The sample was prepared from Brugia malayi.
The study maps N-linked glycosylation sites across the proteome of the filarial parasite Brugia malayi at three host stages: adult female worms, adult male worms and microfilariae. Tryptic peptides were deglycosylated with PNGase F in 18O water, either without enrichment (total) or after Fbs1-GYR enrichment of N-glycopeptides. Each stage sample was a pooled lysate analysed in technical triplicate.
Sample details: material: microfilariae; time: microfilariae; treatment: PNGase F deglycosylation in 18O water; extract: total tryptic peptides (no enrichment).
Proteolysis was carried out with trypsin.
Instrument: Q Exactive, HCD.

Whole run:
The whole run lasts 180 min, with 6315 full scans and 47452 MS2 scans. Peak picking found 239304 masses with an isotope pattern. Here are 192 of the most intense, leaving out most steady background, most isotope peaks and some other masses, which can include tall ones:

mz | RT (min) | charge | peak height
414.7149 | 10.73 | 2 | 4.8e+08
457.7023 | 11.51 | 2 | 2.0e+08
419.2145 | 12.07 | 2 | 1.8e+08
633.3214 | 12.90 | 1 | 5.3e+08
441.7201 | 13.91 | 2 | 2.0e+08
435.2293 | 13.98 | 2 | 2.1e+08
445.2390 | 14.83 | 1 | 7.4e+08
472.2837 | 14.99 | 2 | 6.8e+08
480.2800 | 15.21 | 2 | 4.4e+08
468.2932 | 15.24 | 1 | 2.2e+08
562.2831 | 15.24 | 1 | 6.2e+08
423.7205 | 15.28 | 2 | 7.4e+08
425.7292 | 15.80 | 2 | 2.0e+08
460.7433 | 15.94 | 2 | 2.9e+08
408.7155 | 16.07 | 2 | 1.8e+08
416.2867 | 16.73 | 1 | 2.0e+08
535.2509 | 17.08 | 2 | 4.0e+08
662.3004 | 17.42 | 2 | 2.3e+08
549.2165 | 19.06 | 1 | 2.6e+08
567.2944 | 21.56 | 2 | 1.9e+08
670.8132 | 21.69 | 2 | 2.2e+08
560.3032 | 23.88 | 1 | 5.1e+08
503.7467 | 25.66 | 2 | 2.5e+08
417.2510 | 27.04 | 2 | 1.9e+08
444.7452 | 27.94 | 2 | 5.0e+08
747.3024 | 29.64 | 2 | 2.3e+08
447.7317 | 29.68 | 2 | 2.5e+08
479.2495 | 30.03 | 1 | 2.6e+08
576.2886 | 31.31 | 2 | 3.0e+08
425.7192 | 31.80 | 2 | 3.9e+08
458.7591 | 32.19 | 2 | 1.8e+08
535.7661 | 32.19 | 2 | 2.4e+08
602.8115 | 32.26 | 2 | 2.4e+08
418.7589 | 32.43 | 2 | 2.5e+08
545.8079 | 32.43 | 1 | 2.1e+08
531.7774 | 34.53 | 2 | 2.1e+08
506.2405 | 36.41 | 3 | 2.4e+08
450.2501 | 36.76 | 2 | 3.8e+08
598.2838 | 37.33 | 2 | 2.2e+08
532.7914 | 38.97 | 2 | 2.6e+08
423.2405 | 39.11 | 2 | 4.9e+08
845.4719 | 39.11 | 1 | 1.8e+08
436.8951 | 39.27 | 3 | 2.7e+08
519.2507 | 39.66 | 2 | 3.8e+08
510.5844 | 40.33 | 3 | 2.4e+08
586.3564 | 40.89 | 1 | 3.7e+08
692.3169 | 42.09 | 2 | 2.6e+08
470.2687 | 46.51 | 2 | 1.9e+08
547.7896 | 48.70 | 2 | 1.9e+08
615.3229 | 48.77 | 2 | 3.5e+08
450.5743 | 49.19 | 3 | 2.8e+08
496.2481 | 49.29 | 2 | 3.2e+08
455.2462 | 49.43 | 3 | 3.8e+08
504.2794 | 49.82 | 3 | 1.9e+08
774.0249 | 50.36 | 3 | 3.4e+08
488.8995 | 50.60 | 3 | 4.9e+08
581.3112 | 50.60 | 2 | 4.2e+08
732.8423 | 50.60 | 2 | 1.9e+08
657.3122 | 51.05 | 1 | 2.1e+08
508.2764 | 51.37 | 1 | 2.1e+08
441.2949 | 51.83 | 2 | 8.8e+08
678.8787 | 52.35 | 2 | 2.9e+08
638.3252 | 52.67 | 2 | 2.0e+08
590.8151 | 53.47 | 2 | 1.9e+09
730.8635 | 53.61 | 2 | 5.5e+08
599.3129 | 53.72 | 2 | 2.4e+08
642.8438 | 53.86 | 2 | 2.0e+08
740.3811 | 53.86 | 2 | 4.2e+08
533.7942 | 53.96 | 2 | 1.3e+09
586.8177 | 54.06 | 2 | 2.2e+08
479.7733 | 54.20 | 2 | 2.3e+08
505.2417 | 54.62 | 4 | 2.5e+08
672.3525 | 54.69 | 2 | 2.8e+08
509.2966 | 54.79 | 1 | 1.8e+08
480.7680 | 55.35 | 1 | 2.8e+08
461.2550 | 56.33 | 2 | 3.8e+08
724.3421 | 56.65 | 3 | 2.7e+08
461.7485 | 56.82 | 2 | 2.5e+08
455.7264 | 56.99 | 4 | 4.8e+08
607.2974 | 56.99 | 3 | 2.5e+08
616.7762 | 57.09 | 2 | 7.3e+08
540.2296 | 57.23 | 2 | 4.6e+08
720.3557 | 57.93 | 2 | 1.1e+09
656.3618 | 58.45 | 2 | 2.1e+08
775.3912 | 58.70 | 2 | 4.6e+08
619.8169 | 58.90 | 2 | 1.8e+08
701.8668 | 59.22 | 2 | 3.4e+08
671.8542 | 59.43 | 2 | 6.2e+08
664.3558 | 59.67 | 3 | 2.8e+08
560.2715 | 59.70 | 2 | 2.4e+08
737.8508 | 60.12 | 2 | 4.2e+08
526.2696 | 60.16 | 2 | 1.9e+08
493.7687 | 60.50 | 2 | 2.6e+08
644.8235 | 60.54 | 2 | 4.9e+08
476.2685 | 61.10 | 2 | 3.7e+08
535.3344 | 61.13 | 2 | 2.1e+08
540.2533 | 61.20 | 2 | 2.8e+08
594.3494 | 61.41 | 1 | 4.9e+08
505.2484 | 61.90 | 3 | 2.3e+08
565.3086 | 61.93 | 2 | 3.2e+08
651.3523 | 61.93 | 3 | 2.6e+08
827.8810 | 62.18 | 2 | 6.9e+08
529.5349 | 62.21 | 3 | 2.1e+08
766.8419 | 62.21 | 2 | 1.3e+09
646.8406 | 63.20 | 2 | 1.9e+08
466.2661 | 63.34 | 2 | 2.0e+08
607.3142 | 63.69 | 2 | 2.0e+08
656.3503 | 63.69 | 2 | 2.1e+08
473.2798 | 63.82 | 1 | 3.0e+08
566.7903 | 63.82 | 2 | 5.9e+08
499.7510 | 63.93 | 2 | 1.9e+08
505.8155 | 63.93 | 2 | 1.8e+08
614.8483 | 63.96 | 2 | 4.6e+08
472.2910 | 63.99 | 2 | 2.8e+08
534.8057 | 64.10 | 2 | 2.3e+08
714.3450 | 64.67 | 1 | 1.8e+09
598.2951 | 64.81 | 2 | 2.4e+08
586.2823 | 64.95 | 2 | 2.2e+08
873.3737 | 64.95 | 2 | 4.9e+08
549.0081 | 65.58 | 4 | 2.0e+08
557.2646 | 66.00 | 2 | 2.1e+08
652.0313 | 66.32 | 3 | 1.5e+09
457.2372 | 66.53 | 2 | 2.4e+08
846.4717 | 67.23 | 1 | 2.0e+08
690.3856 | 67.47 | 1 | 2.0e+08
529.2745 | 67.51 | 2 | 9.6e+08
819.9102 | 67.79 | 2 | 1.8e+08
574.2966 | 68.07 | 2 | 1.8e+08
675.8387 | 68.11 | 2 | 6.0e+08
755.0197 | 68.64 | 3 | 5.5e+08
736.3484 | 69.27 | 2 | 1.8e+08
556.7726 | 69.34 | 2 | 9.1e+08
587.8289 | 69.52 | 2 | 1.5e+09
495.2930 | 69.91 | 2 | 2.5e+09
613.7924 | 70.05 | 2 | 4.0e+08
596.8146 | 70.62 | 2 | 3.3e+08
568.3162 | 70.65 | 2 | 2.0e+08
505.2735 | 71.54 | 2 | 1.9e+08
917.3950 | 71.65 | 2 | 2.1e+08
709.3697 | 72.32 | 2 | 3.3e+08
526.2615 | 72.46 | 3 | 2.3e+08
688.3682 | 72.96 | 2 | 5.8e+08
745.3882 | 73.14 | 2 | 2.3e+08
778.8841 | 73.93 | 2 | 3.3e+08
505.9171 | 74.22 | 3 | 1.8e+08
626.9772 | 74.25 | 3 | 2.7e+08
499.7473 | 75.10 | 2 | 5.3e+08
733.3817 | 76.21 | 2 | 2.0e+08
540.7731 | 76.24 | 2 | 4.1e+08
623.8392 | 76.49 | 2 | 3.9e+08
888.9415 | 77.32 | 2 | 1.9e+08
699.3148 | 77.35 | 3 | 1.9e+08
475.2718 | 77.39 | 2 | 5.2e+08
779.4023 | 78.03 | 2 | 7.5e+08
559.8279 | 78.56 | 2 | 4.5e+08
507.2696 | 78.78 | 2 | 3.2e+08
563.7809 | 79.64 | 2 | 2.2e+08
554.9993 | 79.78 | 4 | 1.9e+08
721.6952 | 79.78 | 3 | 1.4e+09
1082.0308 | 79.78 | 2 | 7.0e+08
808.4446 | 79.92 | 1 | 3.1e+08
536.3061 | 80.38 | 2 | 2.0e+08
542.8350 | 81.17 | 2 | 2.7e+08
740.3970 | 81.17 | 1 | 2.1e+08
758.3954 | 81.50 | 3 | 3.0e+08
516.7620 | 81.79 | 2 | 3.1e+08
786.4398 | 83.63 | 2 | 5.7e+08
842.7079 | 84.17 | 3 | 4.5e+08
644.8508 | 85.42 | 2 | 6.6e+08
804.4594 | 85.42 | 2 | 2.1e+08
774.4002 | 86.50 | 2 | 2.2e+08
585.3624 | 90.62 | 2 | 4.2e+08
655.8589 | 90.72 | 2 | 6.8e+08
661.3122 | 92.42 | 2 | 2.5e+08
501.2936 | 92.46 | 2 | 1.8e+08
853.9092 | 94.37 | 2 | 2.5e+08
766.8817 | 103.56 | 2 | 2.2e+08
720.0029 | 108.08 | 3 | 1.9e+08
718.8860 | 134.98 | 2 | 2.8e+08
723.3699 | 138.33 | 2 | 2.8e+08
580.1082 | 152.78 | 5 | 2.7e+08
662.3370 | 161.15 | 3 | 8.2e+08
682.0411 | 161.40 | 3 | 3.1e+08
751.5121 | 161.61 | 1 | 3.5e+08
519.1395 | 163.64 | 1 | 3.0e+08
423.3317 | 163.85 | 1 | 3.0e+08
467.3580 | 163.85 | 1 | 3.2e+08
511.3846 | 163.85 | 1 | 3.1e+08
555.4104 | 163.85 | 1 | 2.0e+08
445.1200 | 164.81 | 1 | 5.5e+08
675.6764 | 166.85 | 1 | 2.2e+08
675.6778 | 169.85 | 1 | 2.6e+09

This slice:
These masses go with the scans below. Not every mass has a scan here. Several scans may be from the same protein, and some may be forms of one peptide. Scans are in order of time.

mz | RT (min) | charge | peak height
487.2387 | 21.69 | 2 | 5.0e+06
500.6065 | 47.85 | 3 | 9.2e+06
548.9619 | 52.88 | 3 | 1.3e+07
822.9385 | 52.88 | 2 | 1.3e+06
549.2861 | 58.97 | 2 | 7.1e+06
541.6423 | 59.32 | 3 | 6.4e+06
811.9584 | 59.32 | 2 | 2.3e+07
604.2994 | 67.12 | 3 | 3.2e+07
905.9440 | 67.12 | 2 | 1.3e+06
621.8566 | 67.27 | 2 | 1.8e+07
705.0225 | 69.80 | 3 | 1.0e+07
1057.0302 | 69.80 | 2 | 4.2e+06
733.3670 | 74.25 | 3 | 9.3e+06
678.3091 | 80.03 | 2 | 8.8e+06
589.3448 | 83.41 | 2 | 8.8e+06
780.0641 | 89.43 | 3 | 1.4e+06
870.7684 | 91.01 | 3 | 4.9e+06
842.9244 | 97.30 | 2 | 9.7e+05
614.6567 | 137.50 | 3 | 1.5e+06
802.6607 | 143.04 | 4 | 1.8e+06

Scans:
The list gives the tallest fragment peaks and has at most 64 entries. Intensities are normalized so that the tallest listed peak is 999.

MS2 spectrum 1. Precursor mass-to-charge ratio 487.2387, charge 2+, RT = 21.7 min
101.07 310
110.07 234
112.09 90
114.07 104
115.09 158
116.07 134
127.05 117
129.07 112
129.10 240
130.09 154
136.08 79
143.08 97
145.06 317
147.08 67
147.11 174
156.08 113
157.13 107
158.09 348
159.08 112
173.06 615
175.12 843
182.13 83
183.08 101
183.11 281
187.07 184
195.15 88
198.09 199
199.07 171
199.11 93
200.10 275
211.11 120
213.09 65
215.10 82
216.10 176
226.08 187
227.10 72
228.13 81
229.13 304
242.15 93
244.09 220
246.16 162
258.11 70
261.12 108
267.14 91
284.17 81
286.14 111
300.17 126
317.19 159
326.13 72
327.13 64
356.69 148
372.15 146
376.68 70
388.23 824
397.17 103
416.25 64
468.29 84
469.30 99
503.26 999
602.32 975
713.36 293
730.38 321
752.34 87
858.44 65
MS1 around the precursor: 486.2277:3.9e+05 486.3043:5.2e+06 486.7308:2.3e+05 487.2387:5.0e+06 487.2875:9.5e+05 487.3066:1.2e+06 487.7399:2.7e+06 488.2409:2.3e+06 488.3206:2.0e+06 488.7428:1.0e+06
Proposed sequence: N(deam)GAQVDAAAR - 0.99
Protein: BMA-UNC-44, isoform h (Bma-unc-44, A0A0J9XLP7)
Peak annotations: 101.07 (Q immonium), 112.09 (R-NH3 immonium), 115.09 (internal AA-CO), 129.07 (internal GA), 143.08 (internal AA), 145.06 (a2), 158.09 (y1-NH3), 159.08 (internal DA-CO), 173.06 (b2), 175.12 (y1), 187.07 (internal DA), 200.10 (internal AQ), 215.10 (internal VD), 216.10 (a3), 226.08 (b3-H2O), 228.13 (internal QV), 229.13 (y2-NH3), 244.09 (b3), 246.16 (y2), 258.11 (internal DAA), 286.14 (internal VDA), 300.17 (y3-NH3), 317.19 (y3), 356.69 (y7-H2O²⁺), 372.15 (b4), 388.23 (y4), 503.26 (y5), 602.32 (y6), 713.36 (y7-NH3), 730.38 (y7), 858.44 (y9)

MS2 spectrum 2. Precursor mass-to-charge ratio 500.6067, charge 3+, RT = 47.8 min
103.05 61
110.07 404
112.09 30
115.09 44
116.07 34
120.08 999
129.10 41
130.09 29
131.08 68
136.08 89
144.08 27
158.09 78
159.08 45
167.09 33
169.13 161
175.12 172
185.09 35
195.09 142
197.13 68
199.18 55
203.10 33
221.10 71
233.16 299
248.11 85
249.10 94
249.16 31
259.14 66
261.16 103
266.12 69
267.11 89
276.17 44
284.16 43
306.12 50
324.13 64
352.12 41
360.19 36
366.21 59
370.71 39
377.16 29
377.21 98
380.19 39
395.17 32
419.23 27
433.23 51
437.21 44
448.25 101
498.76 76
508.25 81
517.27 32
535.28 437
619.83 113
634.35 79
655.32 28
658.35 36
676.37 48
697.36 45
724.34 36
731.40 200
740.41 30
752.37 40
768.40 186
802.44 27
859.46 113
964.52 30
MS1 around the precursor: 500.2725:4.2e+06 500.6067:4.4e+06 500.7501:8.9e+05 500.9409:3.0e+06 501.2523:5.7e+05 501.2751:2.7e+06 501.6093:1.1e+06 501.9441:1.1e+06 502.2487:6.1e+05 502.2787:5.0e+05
Proposed sequence: FLIEHGAPVSATTR at M+1 - 0.99
Protein: BMA-UNC-44, isoform h (Bma-unc-44, A0A0J9XLP7)
Peak annotations: 110.07 (H immonium), 112.09 (R-NH3 immonium), 120.08 (F immonium), 131.08 (internal SA-CO), 158.09 (y1-NH3), 159.08 (internal SA), 167.09 (internal HG-CO), 169.13 (internal PV-CO), 175.12 (y1), 185.09 (internal TT-H2O), 195.09 (internal HG), 197.13 (internal PV), 203.10 (internal TT), 233.16 (a2), 249.10 (internal EH-H2O), 259.14 (y2-NH3), 261.16 (b2), 266.12 (internal HGA), 267.11 (internal EH), 276.17 (y2), 284.16 (internal PVS), 306.12 (internal EHG-H2O), 324.13 (internal EHG), 360.19 (y3-NH3), 366.21 (y7²⁺), 377.21 (y3), 380.19 (internal IEH), 395.17 (internal EHGA), 433.23 (b8²⁺), 437.21 (internal IEHG), 448.25 (y4), 498.76 (y10²⁺), 517.27 (y5-H2O), 535.28 (y5), 619.83 (y12²⁺), 634.35 (y6), 676.37 (y13²⁺), 697.36 (b6), 731.40 (y7), 740.41 (a7), 768.40 (b7), 802.44 (y8), 859.46 (y9), 964.52 (b9)

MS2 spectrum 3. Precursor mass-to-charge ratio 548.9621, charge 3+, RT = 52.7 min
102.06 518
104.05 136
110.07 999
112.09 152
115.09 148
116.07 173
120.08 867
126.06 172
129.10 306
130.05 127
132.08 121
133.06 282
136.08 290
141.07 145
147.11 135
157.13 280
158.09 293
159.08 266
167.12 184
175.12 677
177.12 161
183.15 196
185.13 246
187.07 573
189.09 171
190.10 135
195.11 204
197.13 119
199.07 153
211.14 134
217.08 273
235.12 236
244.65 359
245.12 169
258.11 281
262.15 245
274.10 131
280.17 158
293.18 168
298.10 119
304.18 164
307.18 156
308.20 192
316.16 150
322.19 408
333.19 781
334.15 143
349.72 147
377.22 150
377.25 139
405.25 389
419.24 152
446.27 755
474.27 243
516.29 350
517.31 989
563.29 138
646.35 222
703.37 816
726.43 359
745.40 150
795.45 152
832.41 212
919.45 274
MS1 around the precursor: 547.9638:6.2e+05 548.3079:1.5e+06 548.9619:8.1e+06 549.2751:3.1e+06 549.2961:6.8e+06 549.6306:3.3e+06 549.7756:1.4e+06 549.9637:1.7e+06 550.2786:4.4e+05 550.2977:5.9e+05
Proposed sequence: LAHPPPLSEGEALASR - 0.99
Protein: BMA-UNC-44, isoform h (Bma-unc-44, A0A0J9XLP7)
Peak annotations: 102.06 (E immonium), 110.07 (H immonium), 112.09 (R-NH3 immonium), 141.07 (internal AS-H2O), 157.13 (a2), 158.09 (y1-NH3), 159.08 (internal AS), 167.12 (b2-H2O), 175.12 (y1), 183.15 (internal PL-CO), 185.13 (b2), 187.07 (internal EG), 189.09 (internal SE-CO), 195.11 (internal PP), 199.07 (internal SE-H2O), 211.14 (internal PL), 217.08 (internal SE), 235.12 (internal HP), 245.12 (y2-NH3), 258.11 (internal GEA), 262.15 (y2), 274.10 (internal SEG), 304.18 (b3-H2O), 307.18 (b6²⁺), 308.20 (internal PPL), 316.16 (y3-NH3), 322.19 (b3), 333.19 (y3), 405.25 (internal PPPL), 419.24 (b4), 446.27 (y4), 516.29 (b5), 517.31 (y5), 646.35 (y6), 703.37 (y7), 726.43 (b7), 795.45 (b8-H2O), 832.41 (y8), 919.45 (y9)

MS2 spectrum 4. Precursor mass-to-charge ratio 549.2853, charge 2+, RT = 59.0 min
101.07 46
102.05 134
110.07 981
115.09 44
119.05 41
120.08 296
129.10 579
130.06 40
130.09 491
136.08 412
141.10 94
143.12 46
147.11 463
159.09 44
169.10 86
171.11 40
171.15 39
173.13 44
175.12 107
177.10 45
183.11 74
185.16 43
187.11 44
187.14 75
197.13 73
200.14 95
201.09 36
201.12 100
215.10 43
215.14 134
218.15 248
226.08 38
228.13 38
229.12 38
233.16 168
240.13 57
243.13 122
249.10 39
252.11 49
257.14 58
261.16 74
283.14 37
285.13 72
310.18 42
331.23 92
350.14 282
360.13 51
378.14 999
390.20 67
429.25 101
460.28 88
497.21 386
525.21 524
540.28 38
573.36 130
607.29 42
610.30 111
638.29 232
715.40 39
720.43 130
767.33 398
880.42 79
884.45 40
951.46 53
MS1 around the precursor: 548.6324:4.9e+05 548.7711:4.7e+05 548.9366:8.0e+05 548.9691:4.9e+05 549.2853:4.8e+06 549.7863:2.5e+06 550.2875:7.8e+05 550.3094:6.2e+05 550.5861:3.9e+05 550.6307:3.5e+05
Proposed sequence: (pyro)-QEHFIEIAK - 0.99
Protein: BMA-UNC-44, isoform h (Bma-unc-44, A0A0J9XLP7)
Peak annotations: 101.07 (Q immonium), 102.05 (E immonium), 110.07 (H immonium), 120.08 (F immonium), 129.10 (y1-H2O), 130.09 (y1-NH3), 147.11 (y1), 200.14 (y2-H2O), 201.12 (y2-NH3), 215.14 (internal IE-CO), 218.15 (y2), 233.16 (internal FI-CO), 243.13 (internal IE), 257.14 (internal HF-CO), 261.16 (internal FI), 285.13 (internal HF), 331.23 (y3), 350.14 (a3), 360.13 (b3-H2O), 378.14 (b3), 390.20 (internal FIE), 429.25 (y7²⁺), 460.28 (y4), 497.21 (a4), 525.21 (b4), 540.28 (parent-H2O²⁺), 573.36 (y5), 610.30 (a5), 638.29 (b5), 720.43 (y6), 767.33 (b6), 880.42 (b7), 951.46 (b8)

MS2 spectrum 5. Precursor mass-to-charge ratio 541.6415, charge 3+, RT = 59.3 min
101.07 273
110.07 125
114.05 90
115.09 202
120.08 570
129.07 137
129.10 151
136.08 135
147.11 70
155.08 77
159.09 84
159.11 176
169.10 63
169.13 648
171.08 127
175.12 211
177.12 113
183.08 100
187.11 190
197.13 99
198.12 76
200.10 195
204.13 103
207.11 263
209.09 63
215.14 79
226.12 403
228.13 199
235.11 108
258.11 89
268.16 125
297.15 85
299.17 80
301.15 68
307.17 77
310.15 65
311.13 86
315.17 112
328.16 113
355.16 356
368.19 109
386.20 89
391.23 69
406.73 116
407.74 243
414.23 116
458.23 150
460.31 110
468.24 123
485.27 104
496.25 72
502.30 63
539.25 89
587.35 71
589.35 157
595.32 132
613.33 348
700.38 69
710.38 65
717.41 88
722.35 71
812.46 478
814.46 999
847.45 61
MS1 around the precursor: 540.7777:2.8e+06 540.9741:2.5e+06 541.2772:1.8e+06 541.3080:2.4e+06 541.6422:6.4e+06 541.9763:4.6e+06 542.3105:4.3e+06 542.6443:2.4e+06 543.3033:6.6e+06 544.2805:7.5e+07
Proposed sequence: VSVQAQPVPQEIVAR at M+2 - 0.99
Protein: BMA-UNC-44, isoform h (Bma-unc-44, A0A0J9XLP7)
Peak annotations: 101.07 (Q immonium), 159.11 (a2), 169.10 (b2-H2O), 175.12 (y1), 187.11 (b2), 268.16 (b3-H2O), 297.15 (internal AQP), 299.17 (internal VQA), 315.17 (internal SVQ), 328.16 (internal QAQ), 355.16 (internal PQE), 386.20 (internal SVQA), 406.73 (y7²⁺), 414.23 (b4), 468.24 (b5-NH3), 485.27 (b5), 587.35 (y5), 595.32 (b6-H2O), 613.33 (b6), 710.38 (b7), 812.46 (y7)

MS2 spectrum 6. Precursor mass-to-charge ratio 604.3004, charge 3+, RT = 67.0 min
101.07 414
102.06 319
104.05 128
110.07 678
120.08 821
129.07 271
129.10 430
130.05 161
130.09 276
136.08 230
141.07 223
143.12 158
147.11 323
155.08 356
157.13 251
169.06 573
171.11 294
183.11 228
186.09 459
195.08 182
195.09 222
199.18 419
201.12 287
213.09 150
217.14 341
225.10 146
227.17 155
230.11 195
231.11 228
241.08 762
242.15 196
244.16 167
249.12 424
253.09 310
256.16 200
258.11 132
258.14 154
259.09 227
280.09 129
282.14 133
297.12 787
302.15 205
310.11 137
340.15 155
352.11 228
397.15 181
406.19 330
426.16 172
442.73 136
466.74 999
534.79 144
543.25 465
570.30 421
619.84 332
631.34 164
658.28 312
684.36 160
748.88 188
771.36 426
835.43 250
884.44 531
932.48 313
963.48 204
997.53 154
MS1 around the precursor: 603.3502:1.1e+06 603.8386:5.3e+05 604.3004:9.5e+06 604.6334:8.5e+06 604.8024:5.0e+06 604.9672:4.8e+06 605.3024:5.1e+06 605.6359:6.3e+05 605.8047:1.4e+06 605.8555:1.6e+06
Proposed sequence: EGQEEVAAILIDHGSDK - 0.99
Protein: BMA-UNC-44, isoform h (Bma-unc-44, A0A0J9XLP7)
Peak annotations: 101.07 (Q immonium), 102.06 (a1), 110.07 (H immonium), 129.10 (y1-H2O), 130.09 (y1-NH3), 147.11 (y1), 169.06 (b2-H2O), 195.09 (y4-NH3²⁺), 242.15 (internal VAA), 256.16 (internal AAI), 297.12 (b3-H2O), 310.11 (internal DHG), 397.15 (internal DHGS), 406.19 (y4), 426.16 (b4-H2O), 442.73 (y8²⁺), 534.79 (y10²⁺), 543.25 (y5), 570.30 (y11²⁺), 619.84 (y12²⁺), 658.28 (y6), 684.36 (y13²⁺), 748.88 (y14²⁺), 771.36 (y7), 884.44 (y8), 997.53 (y9)

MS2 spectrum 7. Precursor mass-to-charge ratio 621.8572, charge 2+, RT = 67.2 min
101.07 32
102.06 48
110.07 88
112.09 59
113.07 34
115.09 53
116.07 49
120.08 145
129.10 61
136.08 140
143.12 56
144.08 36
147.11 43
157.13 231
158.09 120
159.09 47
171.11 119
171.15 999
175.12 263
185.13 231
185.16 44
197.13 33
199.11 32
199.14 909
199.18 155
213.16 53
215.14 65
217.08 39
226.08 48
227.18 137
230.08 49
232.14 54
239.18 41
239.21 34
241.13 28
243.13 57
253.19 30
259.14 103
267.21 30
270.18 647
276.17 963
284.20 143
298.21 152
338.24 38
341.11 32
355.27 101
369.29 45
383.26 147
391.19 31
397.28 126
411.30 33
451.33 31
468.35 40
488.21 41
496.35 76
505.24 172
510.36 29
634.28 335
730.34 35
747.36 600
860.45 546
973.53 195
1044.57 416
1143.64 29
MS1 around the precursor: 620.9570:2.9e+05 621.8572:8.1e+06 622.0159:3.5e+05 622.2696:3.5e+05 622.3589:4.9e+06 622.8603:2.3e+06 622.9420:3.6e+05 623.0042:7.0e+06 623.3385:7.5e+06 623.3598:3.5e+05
Proposed sequence: VVALLLENDTR - 0.99
Protein: BMA-UNC-44, isoform h (Bma-unc-44, A0A0J9XLP7)
Peak annotations: 102.06 (E immonium), 112.09 (R-NH3 immonium), 143.12 (internal VA-CO), 157.13 (internal AL-CO), 158.09 (y1-NH3), 171.11 (internal VA), 171.15 (a2), 175.12 (y1), 185.13 (internal AL), 199.14 (b2), 199.18 (internal LL-CO), 215.14 (internal LE-CO), 217.08 (internal DT), 227.18 (internal LL), 230.08 (internal ND), 243.13 (internal LE), 259.14 (y2-NH3), 270.18 (b3), 276.17 (y2), 284.20 (internal VAL), 298.21 (internal ALL), 355.27 (a4), 383.26 (b4), 391.19 (y3), 397.28 (internal VALL), 411.30 (internal ALLL), 468.35 (a5), 488.21 (y4-NH3), 496.35 (b5), 505.24 (y4), 634.28 (y5), 730.34 (y6-NH3), 747.36 (y6), 860.45 (y7), 973.53 (y8), 1044.57 (y9), 1143.64 (y10)

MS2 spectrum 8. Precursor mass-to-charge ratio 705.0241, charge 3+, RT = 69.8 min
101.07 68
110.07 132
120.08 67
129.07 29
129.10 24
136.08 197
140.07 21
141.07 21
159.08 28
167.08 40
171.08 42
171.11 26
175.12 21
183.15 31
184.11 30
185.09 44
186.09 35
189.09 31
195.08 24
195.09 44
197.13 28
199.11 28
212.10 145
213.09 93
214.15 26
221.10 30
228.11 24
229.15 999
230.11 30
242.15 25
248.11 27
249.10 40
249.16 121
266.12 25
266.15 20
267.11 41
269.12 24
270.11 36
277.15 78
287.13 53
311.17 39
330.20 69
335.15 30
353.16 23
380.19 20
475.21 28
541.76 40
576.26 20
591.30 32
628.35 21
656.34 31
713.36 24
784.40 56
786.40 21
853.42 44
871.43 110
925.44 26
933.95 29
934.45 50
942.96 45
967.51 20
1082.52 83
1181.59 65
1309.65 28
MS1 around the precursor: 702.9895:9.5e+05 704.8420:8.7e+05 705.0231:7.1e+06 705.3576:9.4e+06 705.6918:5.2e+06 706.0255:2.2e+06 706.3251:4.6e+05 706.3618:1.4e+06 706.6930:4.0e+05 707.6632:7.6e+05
Proposed sequence: YLLEHGASPNVQTSTGQTPL - 0.99
Protein: BMA-UNC-44, isoform h (Bma-unc-44, A0A0J9XLP7)
Peak annotations: 101.07 (Q immonium), 110.07 (H immonium), 129.07 (internal GA), 136.08 (Y immonium), 141.07 (internal AS-H2O), 159.08 (internal AS), 167.08 (internal SP-H2O), 171.08 (internal TS-H2O), 171.11 (internal TP-CO), 184.11 (internal PN-CO), 185.09 (internal SP), 186.09 (internal GQ), 189.09 (internal TS), 195.09 (internal HG), 199.11 (internal TP), 212.10 (internal PN), 229.15 (y2), 230.11 (internal QT), 249.10 (internal EH-H2O), 249.16 (a2), 266.12 (internal HGA), 267.11 (internal EH), 269.12 (internal TGQ-H2O), 277.15 (b2), 287.13 (internal TGQ), 311.17 (internal PNV), 330.20 (y3), 353.16 (internal HGAS), 380.19 (internal LEH), 541.76 (b10²⁺), 591.30 (b11²⁺), 628.35 (a5), 656.34 (b5), 713.36 (b6), 784.40 (b7), 786.40 (y8-H2O), 853.42 (b8-H2O), 871.43 (b8), 933.95 (b18-H2O²⁺), 934.45 (b18-NH3²⁺), 942.96 (b18²⁺), 1082.52 (b10), 1181.59 (b11), 1309.65 (b12)

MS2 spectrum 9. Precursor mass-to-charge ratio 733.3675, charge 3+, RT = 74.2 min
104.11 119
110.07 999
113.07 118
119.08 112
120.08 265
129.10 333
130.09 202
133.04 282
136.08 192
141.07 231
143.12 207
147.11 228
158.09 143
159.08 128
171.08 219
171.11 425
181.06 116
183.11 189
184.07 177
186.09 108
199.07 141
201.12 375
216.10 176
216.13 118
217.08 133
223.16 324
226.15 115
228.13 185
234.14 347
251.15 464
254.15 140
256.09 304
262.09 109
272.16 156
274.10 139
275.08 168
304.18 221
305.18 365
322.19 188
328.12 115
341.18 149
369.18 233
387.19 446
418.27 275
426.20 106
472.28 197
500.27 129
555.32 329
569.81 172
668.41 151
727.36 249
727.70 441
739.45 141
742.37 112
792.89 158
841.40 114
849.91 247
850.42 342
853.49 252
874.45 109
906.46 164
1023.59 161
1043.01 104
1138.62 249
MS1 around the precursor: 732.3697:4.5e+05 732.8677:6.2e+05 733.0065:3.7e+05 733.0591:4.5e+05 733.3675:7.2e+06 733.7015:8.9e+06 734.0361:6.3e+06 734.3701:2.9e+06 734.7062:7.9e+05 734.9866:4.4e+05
Proposed sequence: LGTDINTC(cam)NAN(deam)GLNALHLASK - 0.99
Protein: BMA-UNC-44, isoform h (Bma-unc-44, A0A0J9XLP7)
Peak annotations: 110.07 (H immonium), 129.10 (y1-H2O), 130.09 (y1-NH3), 133.04 (C(cam) immonium), 141.07 (internal GT-H2O), 143.12 (a2), 147.11 (y1), 158.09 (internal NA-CO), 159.08 (internal GT), 171.11 (b2), 186.09 (internal NA), 199.07 (internal TD-H2O), 201.12 (y4-NH3²⁺), 216.10 (internal NT), 216.13 (y2-H2O), 217.08 (internal TD), 223.16 (internal LH-CO), 228.13 (internal IN), 234.14 (y2), 251.15 (internal LH), 254.15 (b3-H2O), 256.09 (internal GTD-H2O), 262.09 (internal TC(cam)), 272.16 (b3), 274.10 (internal GTD), 275.08 (internal C(cam)N), 305.18 (y3), 322.19 (internal ALH), 369.18 (b4-H2O), 387.19 (b4), 418.27 (y4), 472.28 (a5), 500.27 (b5), 555.32 (y5), 569.81 (y11²⁺), 668.41 (y6), 727.36 (parent-H2O³⁺), 727.70 (parent-NH3³⁺), 739.45 (y7), 742.37 (y14²⁺), 792.89 (y15²⁺), 841.40 (y16-NH3²⁺), 849.91 (y16²⁺), 850.42 (y16²⁺ iso1), 853.49 (y8), 906.46 (y17²⁺), 1023.59 (y10), 1043.01 (y20²⁺), 1138.62 (y11)

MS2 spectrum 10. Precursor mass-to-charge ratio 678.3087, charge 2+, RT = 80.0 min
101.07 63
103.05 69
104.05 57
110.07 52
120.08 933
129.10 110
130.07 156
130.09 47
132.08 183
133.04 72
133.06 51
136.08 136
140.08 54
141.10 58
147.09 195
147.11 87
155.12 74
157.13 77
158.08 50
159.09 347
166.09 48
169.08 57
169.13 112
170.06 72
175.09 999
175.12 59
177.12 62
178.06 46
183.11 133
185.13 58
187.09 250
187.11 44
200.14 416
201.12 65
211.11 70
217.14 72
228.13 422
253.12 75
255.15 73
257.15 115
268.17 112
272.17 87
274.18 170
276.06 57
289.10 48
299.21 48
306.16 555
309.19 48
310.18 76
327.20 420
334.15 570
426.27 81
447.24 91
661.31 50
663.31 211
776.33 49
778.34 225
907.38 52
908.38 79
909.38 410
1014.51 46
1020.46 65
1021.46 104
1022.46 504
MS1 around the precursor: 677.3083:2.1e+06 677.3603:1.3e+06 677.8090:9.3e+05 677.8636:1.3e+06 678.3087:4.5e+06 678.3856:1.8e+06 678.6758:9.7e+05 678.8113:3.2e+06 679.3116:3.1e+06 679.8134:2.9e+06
Proposed sequence: FWLMDC(cam)QTPR at M+2 - 0.80 or anything else - 0.20
Protein: BMA-UNC-44, isoform h (Bma-unc-44, A0A0J9XLP7), if the peptide is right
Peak annotations: 101.07 (Q immonium), 104.05 (M immonium), 120.08 (F immonium), 133.04 (C(cam) immonium), 159.09 (W immonium), 175.12 (y1), 255.15 (y2-NH3), 272.17 (y2), 306.16 (a2), 334.15 (b2), 447.24 (b3), 661.31 (y5), 776.33 (y6), 907.38 (y7), 908.38 (y7 iso1), 909.38 (y7 iso2), 1020.46 (y8), 1021.46 (y8 iso1), 1022.46 (y8 iso2)

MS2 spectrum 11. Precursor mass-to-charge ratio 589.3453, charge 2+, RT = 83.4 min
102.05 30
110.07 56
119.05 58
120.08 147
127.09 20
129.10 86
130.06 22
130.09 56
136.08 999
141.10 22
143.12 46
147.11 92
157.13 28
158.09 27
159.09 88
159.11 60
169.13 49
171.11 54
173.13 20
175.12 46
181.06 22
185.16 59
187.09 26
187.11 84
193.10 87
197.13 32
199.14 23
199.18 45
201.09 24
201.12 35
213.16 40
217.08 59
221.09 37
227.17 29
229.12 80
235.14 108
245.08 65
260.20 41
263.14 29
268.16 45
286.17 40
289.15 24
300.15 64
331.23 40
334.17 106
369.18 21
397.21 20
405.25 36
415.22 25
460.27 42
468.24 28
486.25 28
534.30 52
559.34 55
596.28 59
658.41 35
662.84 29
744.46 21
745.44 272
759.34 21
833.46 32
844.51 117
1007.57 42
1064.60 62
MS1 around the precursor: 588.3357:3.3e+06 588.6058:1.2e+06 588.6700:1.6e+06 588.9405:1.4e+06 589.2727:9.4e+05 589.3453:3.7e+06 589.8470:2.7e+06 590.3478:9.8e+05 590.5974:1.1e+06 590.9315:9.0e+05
Proposed sequence: LGYVSVVEALK - 0.99
Protein: BMA-UNC-44, isoform h (Bma-unc-44, A0A0J9XLP7)
Peak annotations: 102.05 (E immonium), 129.10 (y1-H2O), 130.09 (y1-NH3), 136.08 (Y immonium), 143.12 (a2), 147.11 (y1), 159.11 (internal VS-CO), 171.11 (b2), 187.11 (internal VS), 193.10 (internal GY-CO), 199.14 (internal VV), 201.09 (internal EA), 201.12 (internal VE-CO), 221.09 (internal GY), 229.12 (internal VE), 235.14 (internal YV-CO), 260.20 (y2), 263.14 (internal YV), 268.16 (internal VSV-H2O), 286.17 (internal VSV), 300.15 (internal VEA), 331.23 (y3), 334.17 (b3), 415.22 (internal SVVE), 460.27 (y4), 559.34 (y5), 658.41 (y6), 745.44 (y7), 844.51 (y8), 1007.57 (y9), 1064.60 (y10)

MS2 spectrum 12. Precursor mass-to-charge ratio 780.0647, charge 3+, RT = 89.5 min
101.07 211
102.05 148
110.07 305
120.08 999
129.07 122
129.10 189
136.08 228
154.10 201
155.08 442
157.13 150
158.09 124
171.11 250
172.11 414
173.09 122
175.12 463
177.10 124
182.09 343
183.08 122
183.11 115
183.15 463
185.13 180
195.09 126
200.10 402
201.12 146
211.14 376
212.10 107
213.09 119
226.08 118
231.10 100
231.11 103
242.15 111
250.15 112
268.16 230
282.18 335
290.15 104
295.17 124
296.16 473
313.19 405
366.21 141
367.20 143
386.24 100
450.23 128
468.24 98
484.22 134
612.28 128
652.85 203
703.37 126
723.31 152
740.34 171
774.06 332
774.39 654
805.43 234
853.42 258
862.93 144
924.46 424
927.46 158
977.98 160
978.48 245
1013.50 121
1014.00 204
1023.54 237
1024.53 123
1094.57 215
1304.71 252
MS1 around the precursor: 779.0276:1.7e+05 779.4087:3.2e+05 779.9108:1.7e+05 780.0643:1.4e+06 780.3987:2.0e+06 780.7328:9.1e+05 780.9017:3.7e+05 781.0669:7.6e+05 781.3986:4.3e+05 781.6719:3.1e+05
Proposed sequence: QALATEDGFTPLAVALQQGHDR - 0.99
Protein: BMA-UNC-44, isoform h (Bma-unc-44, A0A0J9XLP7)
Peak annotations: 101.07 (a1), 102.05 (E immonium), 110.07 (H immonium), 120.08 (F immonium), 155.08 (internal AT-H2O), 157.13 (internal AL-CO), 158.09 (y1-NH3), 171.11 (internal AV), 172.11 (a2), 173.09 (internal AT), 175.12 (y1), 182.09 (b2-H2O), 183.08 (b2-NH3), 183.15 (internal PL-CO), 185.13 (internal AL), 195.09 (internal GH), 200.10 (b2), 211.14 (internal PL), 213.09 (internal TE-H2O), 231.10 (internal TE), 242.15 (internal LQ), 282.18 (internal PLA), 290.15 (y2), 295.17 (b3-H2O), 296.16 (b3-NH3), 313.19 (b3), 366.21 (b4-H2O), 367.20 (b4-NH3), 468.24 (b5-NH3), 484.22 (y4), 612.28 (y5), 652.85 (y12²⁺), 703.37 (y13²⁺), 723.31 (y6-NH3), 740.34 (y6), 774.06 (parent-H2O³⁺), 774.39 (parent-NH3³⁺), 805.43 (y15²⁺), 853.42 (y7), 862.93 (y16²⁺), 924.46 (y8), 927.46 (y17²⁺), 977.98 (y18²⁺), 978.48 (y18²⁺ iso1), 1013.50 (y19²⁺), 1014.00 (y19²⁺ iso1), 1023.54 (y9), 1094.57 (y10), 1304.71 (y12)

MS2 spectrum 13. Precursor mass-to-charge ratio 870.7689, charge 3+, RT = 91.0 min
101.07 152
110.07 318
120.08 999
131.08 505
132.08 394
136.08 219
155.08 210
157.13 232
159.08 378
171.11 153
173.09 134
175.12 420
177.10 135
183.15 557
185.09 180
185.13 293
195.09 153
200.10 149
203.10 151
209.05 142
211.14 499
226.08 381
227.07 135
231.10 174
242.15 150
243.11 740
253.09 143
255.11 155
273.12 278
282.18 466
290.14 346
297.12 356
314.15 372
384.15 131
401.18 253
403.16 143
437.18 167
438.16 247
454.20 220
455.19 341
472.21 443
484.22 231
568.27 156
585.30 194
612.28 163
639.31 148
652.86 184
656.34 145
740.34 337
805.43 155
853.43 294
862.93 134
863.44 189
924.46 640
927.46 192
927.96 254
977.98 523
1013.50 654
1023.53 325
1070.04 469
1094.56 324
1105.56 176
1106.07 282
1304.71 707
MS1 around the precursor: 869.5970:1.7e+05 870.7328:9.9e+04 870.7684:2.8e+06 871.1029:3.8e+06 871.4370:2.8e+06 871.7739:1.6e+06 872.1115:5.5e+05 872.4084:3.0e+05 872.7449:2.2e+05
Relative to scan 12, the neutral mass is about 272.11 Da heavier. Recurring here: that scan's y10, y12, y12²⁺, y15²⁺, y16²⁺, y17²⁺, y18²⁺ and y19²⁺. Moved by the same mass: scan 12's b2 to 472.21 (b5 here), b3 to 585.30 (b6 here).
Proposed sequence: SANQALATEDGFTPLAVALQQGHDR - 0.99
Protein: BMA-UNC-44, isoform h (Bma-unc-44, A0A0J9XLP7)
Peak annotations: 101.07 (Q immonium), 110.07 (H immonium), 120.08 (F immonium), 131.08 (a2), 155.08 (internal AT-H2O), 157.13 (internal AL-CO), 159.08 (b2), 171.11 (internal AV), 173.09 (internal AT), 175.12 (y1), 183.15 (internal PL-CO), 185.13 (internal AL), 195.09 (internal GH), 200.10 (internal QA), 203.10 (internal TE-CO), 211.14 (internal PL), 231.10 (internal TE), 242.15 (internal LQ), 243.11 (internal NQ), 253.09 (internal HD), 255.11 (b3-H2O), 273.12 (b3), 282.18 (internal PLA), 290.14 (y2), 314.15 (internal ANQ), 384.15 (b4-NH3), 401.18 (b4), 454.20 (b5-H2O), 455.19 (b5-NH3), 472.21 (b5), 484.22 (y4), 568.27 (b6-NH3), 585.30 (b6), 612.28 (y5), 639.31 (b7-NH3), 652.86 (y12²⁺), 656.34 (b7), 740.34 (y6), 805.43 (y15²⁺), 853.43 (y7), 862.93 (y16²⁺), 863.44 (y16²⁺ iso1), 924.46 (y8), 927.46 (y17²⁺), 927.96 (y17²⁺ iso1), 977.98 (y18²⁺), 1013.50 (y19²⁺), 1023.53 (y9), 1070.04 (y20²⁺), 1094.56 (y10), 1105.56 (y21²⁺), 1106.07 (y21²⁺ iso1), 1304.71 (y12)

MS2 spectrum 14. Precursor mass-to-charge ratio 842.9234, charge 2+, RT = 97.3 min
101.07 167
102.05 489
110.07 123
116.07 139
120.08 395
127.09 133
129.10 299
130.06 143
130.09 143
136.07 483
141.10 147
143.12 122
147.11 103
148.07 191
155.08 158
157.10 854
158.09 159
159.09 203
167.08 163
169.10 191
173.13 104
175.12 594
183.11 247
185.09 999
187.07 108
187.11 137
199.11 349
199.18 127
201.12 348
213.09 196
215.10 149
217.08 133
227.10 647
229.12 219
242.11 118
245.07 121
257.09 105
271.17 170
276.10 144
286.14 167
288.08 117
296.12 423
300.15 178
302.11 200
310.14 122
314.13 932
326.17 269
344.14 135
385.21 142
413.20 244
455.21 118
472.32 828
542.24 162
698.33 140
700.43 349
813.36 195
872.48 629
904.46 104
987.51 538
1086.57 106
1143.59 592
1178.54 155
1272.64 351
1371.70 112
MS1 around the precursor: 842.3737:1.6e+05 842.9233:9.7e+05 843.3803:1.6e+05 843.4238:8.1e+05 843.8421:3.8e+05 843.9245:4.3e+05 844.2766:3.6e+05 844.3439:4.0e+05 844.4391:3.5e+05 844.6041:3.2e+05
Proposed sequence: SPEVEGVDGDLDALIR - 0.99
Protein: BMA-UNC-44, isoform h (Bma-unc-44, A0A0J9XLP7)
Peak annotations: 102.05 (E immonium), 157.10 (a2), 158.09 (y1-NH3), 167.08 (b2-H2O), 175.12 (y1), 185.09 (b2), 187.07 (internal EG), 187.11 (internal VD-CO), 199.11 (internal PE-CO), 201.12 (internal EV-CO), 215.10 (internal VD), 227.10 (internal PE), 229.12 (internal EV), 271.17 (y2-NH3), 286.14 (a3), 288.08 (internal DGD), 296.12 (b3-H2O), 300.15 (internal LDA), 314.13 (b3), 326.17 (internal PEV), 344.14 (internal DLD), 385.21 (a4), 413.20 (b4), 455.21 (internal PEVE), 472.32 (y4), 542.24 (b5), 698.33 (b7), 700.43 (y6), 813.36 (b8), 872.48 (y8), 987.51 (y9), 1086.57 (y10), 1143.59 (y11), 1272.64 (y12), 1371.70 (y13)

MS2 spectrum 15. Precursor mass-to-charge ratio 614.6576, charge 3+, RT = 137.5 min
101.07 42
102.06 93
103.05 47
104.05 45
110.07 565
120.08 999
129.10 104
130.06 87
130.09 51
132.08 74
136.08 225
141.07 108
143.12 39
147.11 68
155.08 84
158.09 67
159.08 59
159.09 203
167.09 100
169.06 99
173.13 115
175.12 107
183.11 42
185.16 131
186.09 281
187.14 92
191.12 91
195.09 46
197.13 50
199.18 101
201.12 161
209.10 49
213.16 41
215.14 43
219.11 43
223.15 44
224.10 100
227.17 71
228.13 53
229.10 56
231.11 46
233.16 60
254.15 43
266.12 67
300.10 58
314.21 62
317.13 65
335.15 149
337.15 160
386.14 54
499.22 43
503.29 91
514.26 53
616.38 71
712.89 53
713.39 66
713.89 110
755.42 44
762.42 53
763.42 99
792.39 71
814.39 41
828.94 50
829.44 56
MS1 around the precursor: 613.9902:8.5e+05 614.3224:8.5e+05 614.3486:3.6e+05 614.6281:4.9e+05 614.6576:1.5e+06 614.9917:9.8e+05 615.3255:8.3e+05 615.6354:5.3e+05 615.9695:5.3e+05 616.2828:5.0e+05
Proposed sequence: ANMVSLLLAHGAVIDC(cam)R at M+2 - 0.55 or anything else - 0.45
Protein: BMA-UNC-44, isoform h (Bma-unc-44, A0A0J9XLP7), if the peptide is right
Peak annotations: 104.05 (M immonium), 110.07 (H immonium), 158.09 (a2), 169.06 (b2-NH3), 175.12 (y1), 186.09 (b2), 228.13 (internal GAV), 266.12 (internal AHG), 300.10 (b3-NH3), 314.21 (internal SLL), 317.13 (b3), 335.15 (y2), 712.89 (y13²⁺), 713.39 (y13²⁺ iso1), 713.89 (y13²⁺ iso2), 762.42 (y14²⁺)

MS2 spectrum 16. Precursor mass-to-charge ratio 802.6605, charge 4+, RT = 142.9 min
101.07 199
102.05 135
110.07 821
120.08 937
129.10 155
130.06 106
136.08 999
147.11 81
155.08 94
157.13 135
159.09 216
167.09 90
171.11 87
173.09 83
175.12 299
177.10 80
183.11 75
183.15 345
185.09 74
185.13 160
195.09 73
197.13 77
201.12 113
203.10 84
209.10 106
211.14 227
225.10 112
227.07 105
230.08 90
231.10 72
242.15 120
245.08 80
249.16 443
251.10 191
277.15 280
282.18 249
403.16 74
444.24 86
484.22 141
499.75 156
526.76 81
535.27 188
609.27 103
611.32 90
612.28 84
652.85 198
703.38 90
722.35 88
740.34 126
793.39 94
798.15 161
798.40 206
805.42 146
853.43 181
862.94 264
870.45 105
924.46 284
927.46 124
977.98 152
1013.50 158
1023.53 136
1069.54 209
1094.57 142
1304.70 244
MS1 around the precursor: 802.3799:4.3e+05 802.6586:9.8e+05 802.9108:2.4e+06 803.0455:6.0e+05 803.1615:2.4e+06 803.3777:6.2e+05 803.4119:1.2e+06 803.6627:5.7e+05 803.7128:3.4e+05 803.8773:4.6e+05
Compared with scan 13, the neutral mass is about 597.33 Da heavier. Recurring here: scan 13's y10, y12, y12²⁺, y15²⁺, y16²⁺, y17²⁺, y18²⁺ and y19²⁺. Moved by the same mass: that scan's b3 to 870.45 (b8 here), b5 to 1069.54 (b10 here).
Proposed sequence: YLLAHSANQALATEDGFTPLAVALQQGHDR - 0.99
Protein: BMA-UNC-44, isoform h (Bma-unc-44, A0A0J9XLP7)
Peak annotations: 101.07 (Q immonium), 102.05 (E immonium), 110.07 (H immonium), 120.08 (F immonium), 136.08 (Y immonium), 155.08 (internal AT-H2O), 157.13 (internal LA-CO), 167.09 (internal GH-CO), 171.11 (internal AV), 173.09 (internal AT), 175.12 (y1), 183.15 (internal PL-CO), 185.13 (internal LA), 195.09 (internal GH), 203.10 (internal TE-CO), 209.10 (internal AH), 211.14 (internal PL), 225.10 (internal HS), 227.07 (internal ED-H2O), 231.10 (internal TE), 242.15 (internal LQ), 245.08 (internal ED), 249.16 (a2), 277.15 (b2), 282.18 (internal PLA), 484.22 (y4), 499.75 (b9²⁺), 526.76 (b10-NH3²⁺), 535.27 (b10²⁺), 612.28 (y5), 652.85 (y12²⁺), 703.38 (y13²⁺), 740.34 (y6), 798.15 (parent-H2O⁴⁺), 798.40 (parent-NH3⁴⁺), 805.42 (y15²⁺), 853.43 (y7), 862.94 (y16²⁺), 870.45 (b8), 924.46 (y8), 927.46 (y17²⁺), 977.98 (y18²⁺), 1013.50 (y19²⁺), 1023.53 (y9), 1069.54 (b10), 1094.57 (y10), 1304.70 (y12)

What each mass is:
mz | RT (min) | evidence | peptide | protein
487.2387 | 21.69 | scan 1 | N(deam)GAQVDAAAR | Bma-unc-44
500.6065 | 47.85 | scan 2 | FLIEHGAPVSATTR at M+1 | Bma-unc-44
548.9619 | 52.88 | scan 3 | LAHPPPLSEGEALASR | Bma-unc-44
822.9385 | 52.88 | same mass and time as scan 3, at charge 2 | LAHPPPLSEGEALASR | Bma-unc-44
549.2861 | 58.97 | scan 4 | (pyro)-QEHFIEIAK | Bma-unc-44
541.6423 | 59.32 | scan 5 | VSVQAQPVPQEIVAR at M+2 | Bma-unc-44
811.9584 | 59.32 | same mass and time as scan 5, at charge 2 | VSVQAQPVPQEIVAR at M+2 | Bma-unc-44
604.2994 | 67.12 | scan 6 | EGQEEVAAILIDHGSDK | Bma-unc-44
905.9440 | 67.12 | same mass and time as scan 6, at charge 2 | EGQEEVAAILIDHGSDK | Bma-unc-44
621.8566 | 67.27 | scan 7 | VVALLLENDTR | Bma-unc-44
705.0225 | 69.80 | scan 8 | YLLEHGASPNVQTSTGQTPL | Bma-unc-44
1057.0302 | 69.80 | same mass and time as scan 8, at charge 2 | YLLEHGASPNVQTSTGQTPL | Bma-unc-44
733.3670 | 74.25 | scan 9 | LGTDINTC(cam)NAN(deam)GLNALHLASK | Bma-unc-44
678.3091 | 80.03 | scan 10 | FWLMDC(cam)QTPR at M+2 (uncertain) | Bma-unc-44, if the peptide is right
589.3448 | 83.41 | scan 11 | LGYVSVVEALK | Bma-unc-44
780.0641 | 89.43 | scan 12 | QALATEDGFTPLAVALQQGHDR | Bma-unc-44
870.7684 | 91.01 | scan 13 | SANQALATEDGFTPLAVALQQGHDR | Bma-unc-44
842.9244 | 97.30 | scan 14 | SPEVEGVDGDLDALIR | Bma-unc-44
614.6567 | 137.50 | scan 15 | ANMVSLLLAHGAVIDC(cam)R at M+2 (uncertain) | Bma-unc-44, if the peptide is right
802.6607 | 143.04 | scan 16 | YLLAHSANQALATEDGFTPLAVALQQGHDR | Bma-unc-44

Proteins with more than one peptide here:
- Scans 1, 2, 3, 4, 5, 6, 7, 8, 9, 11, 12, 13, 14 and 16: 14 peptides of BMA-UNC-44, isoform h (Bma-unc-44, A0A0J9XLP7). These scans cover residues 94-114, 189-229, 519-528, 573-589, 779-792, 812-831, 837-847, 927-942, 1023-1038, 1172-1186 and 1343-1351 of its 5679 residues. Scans 10 and 15 may belong here too.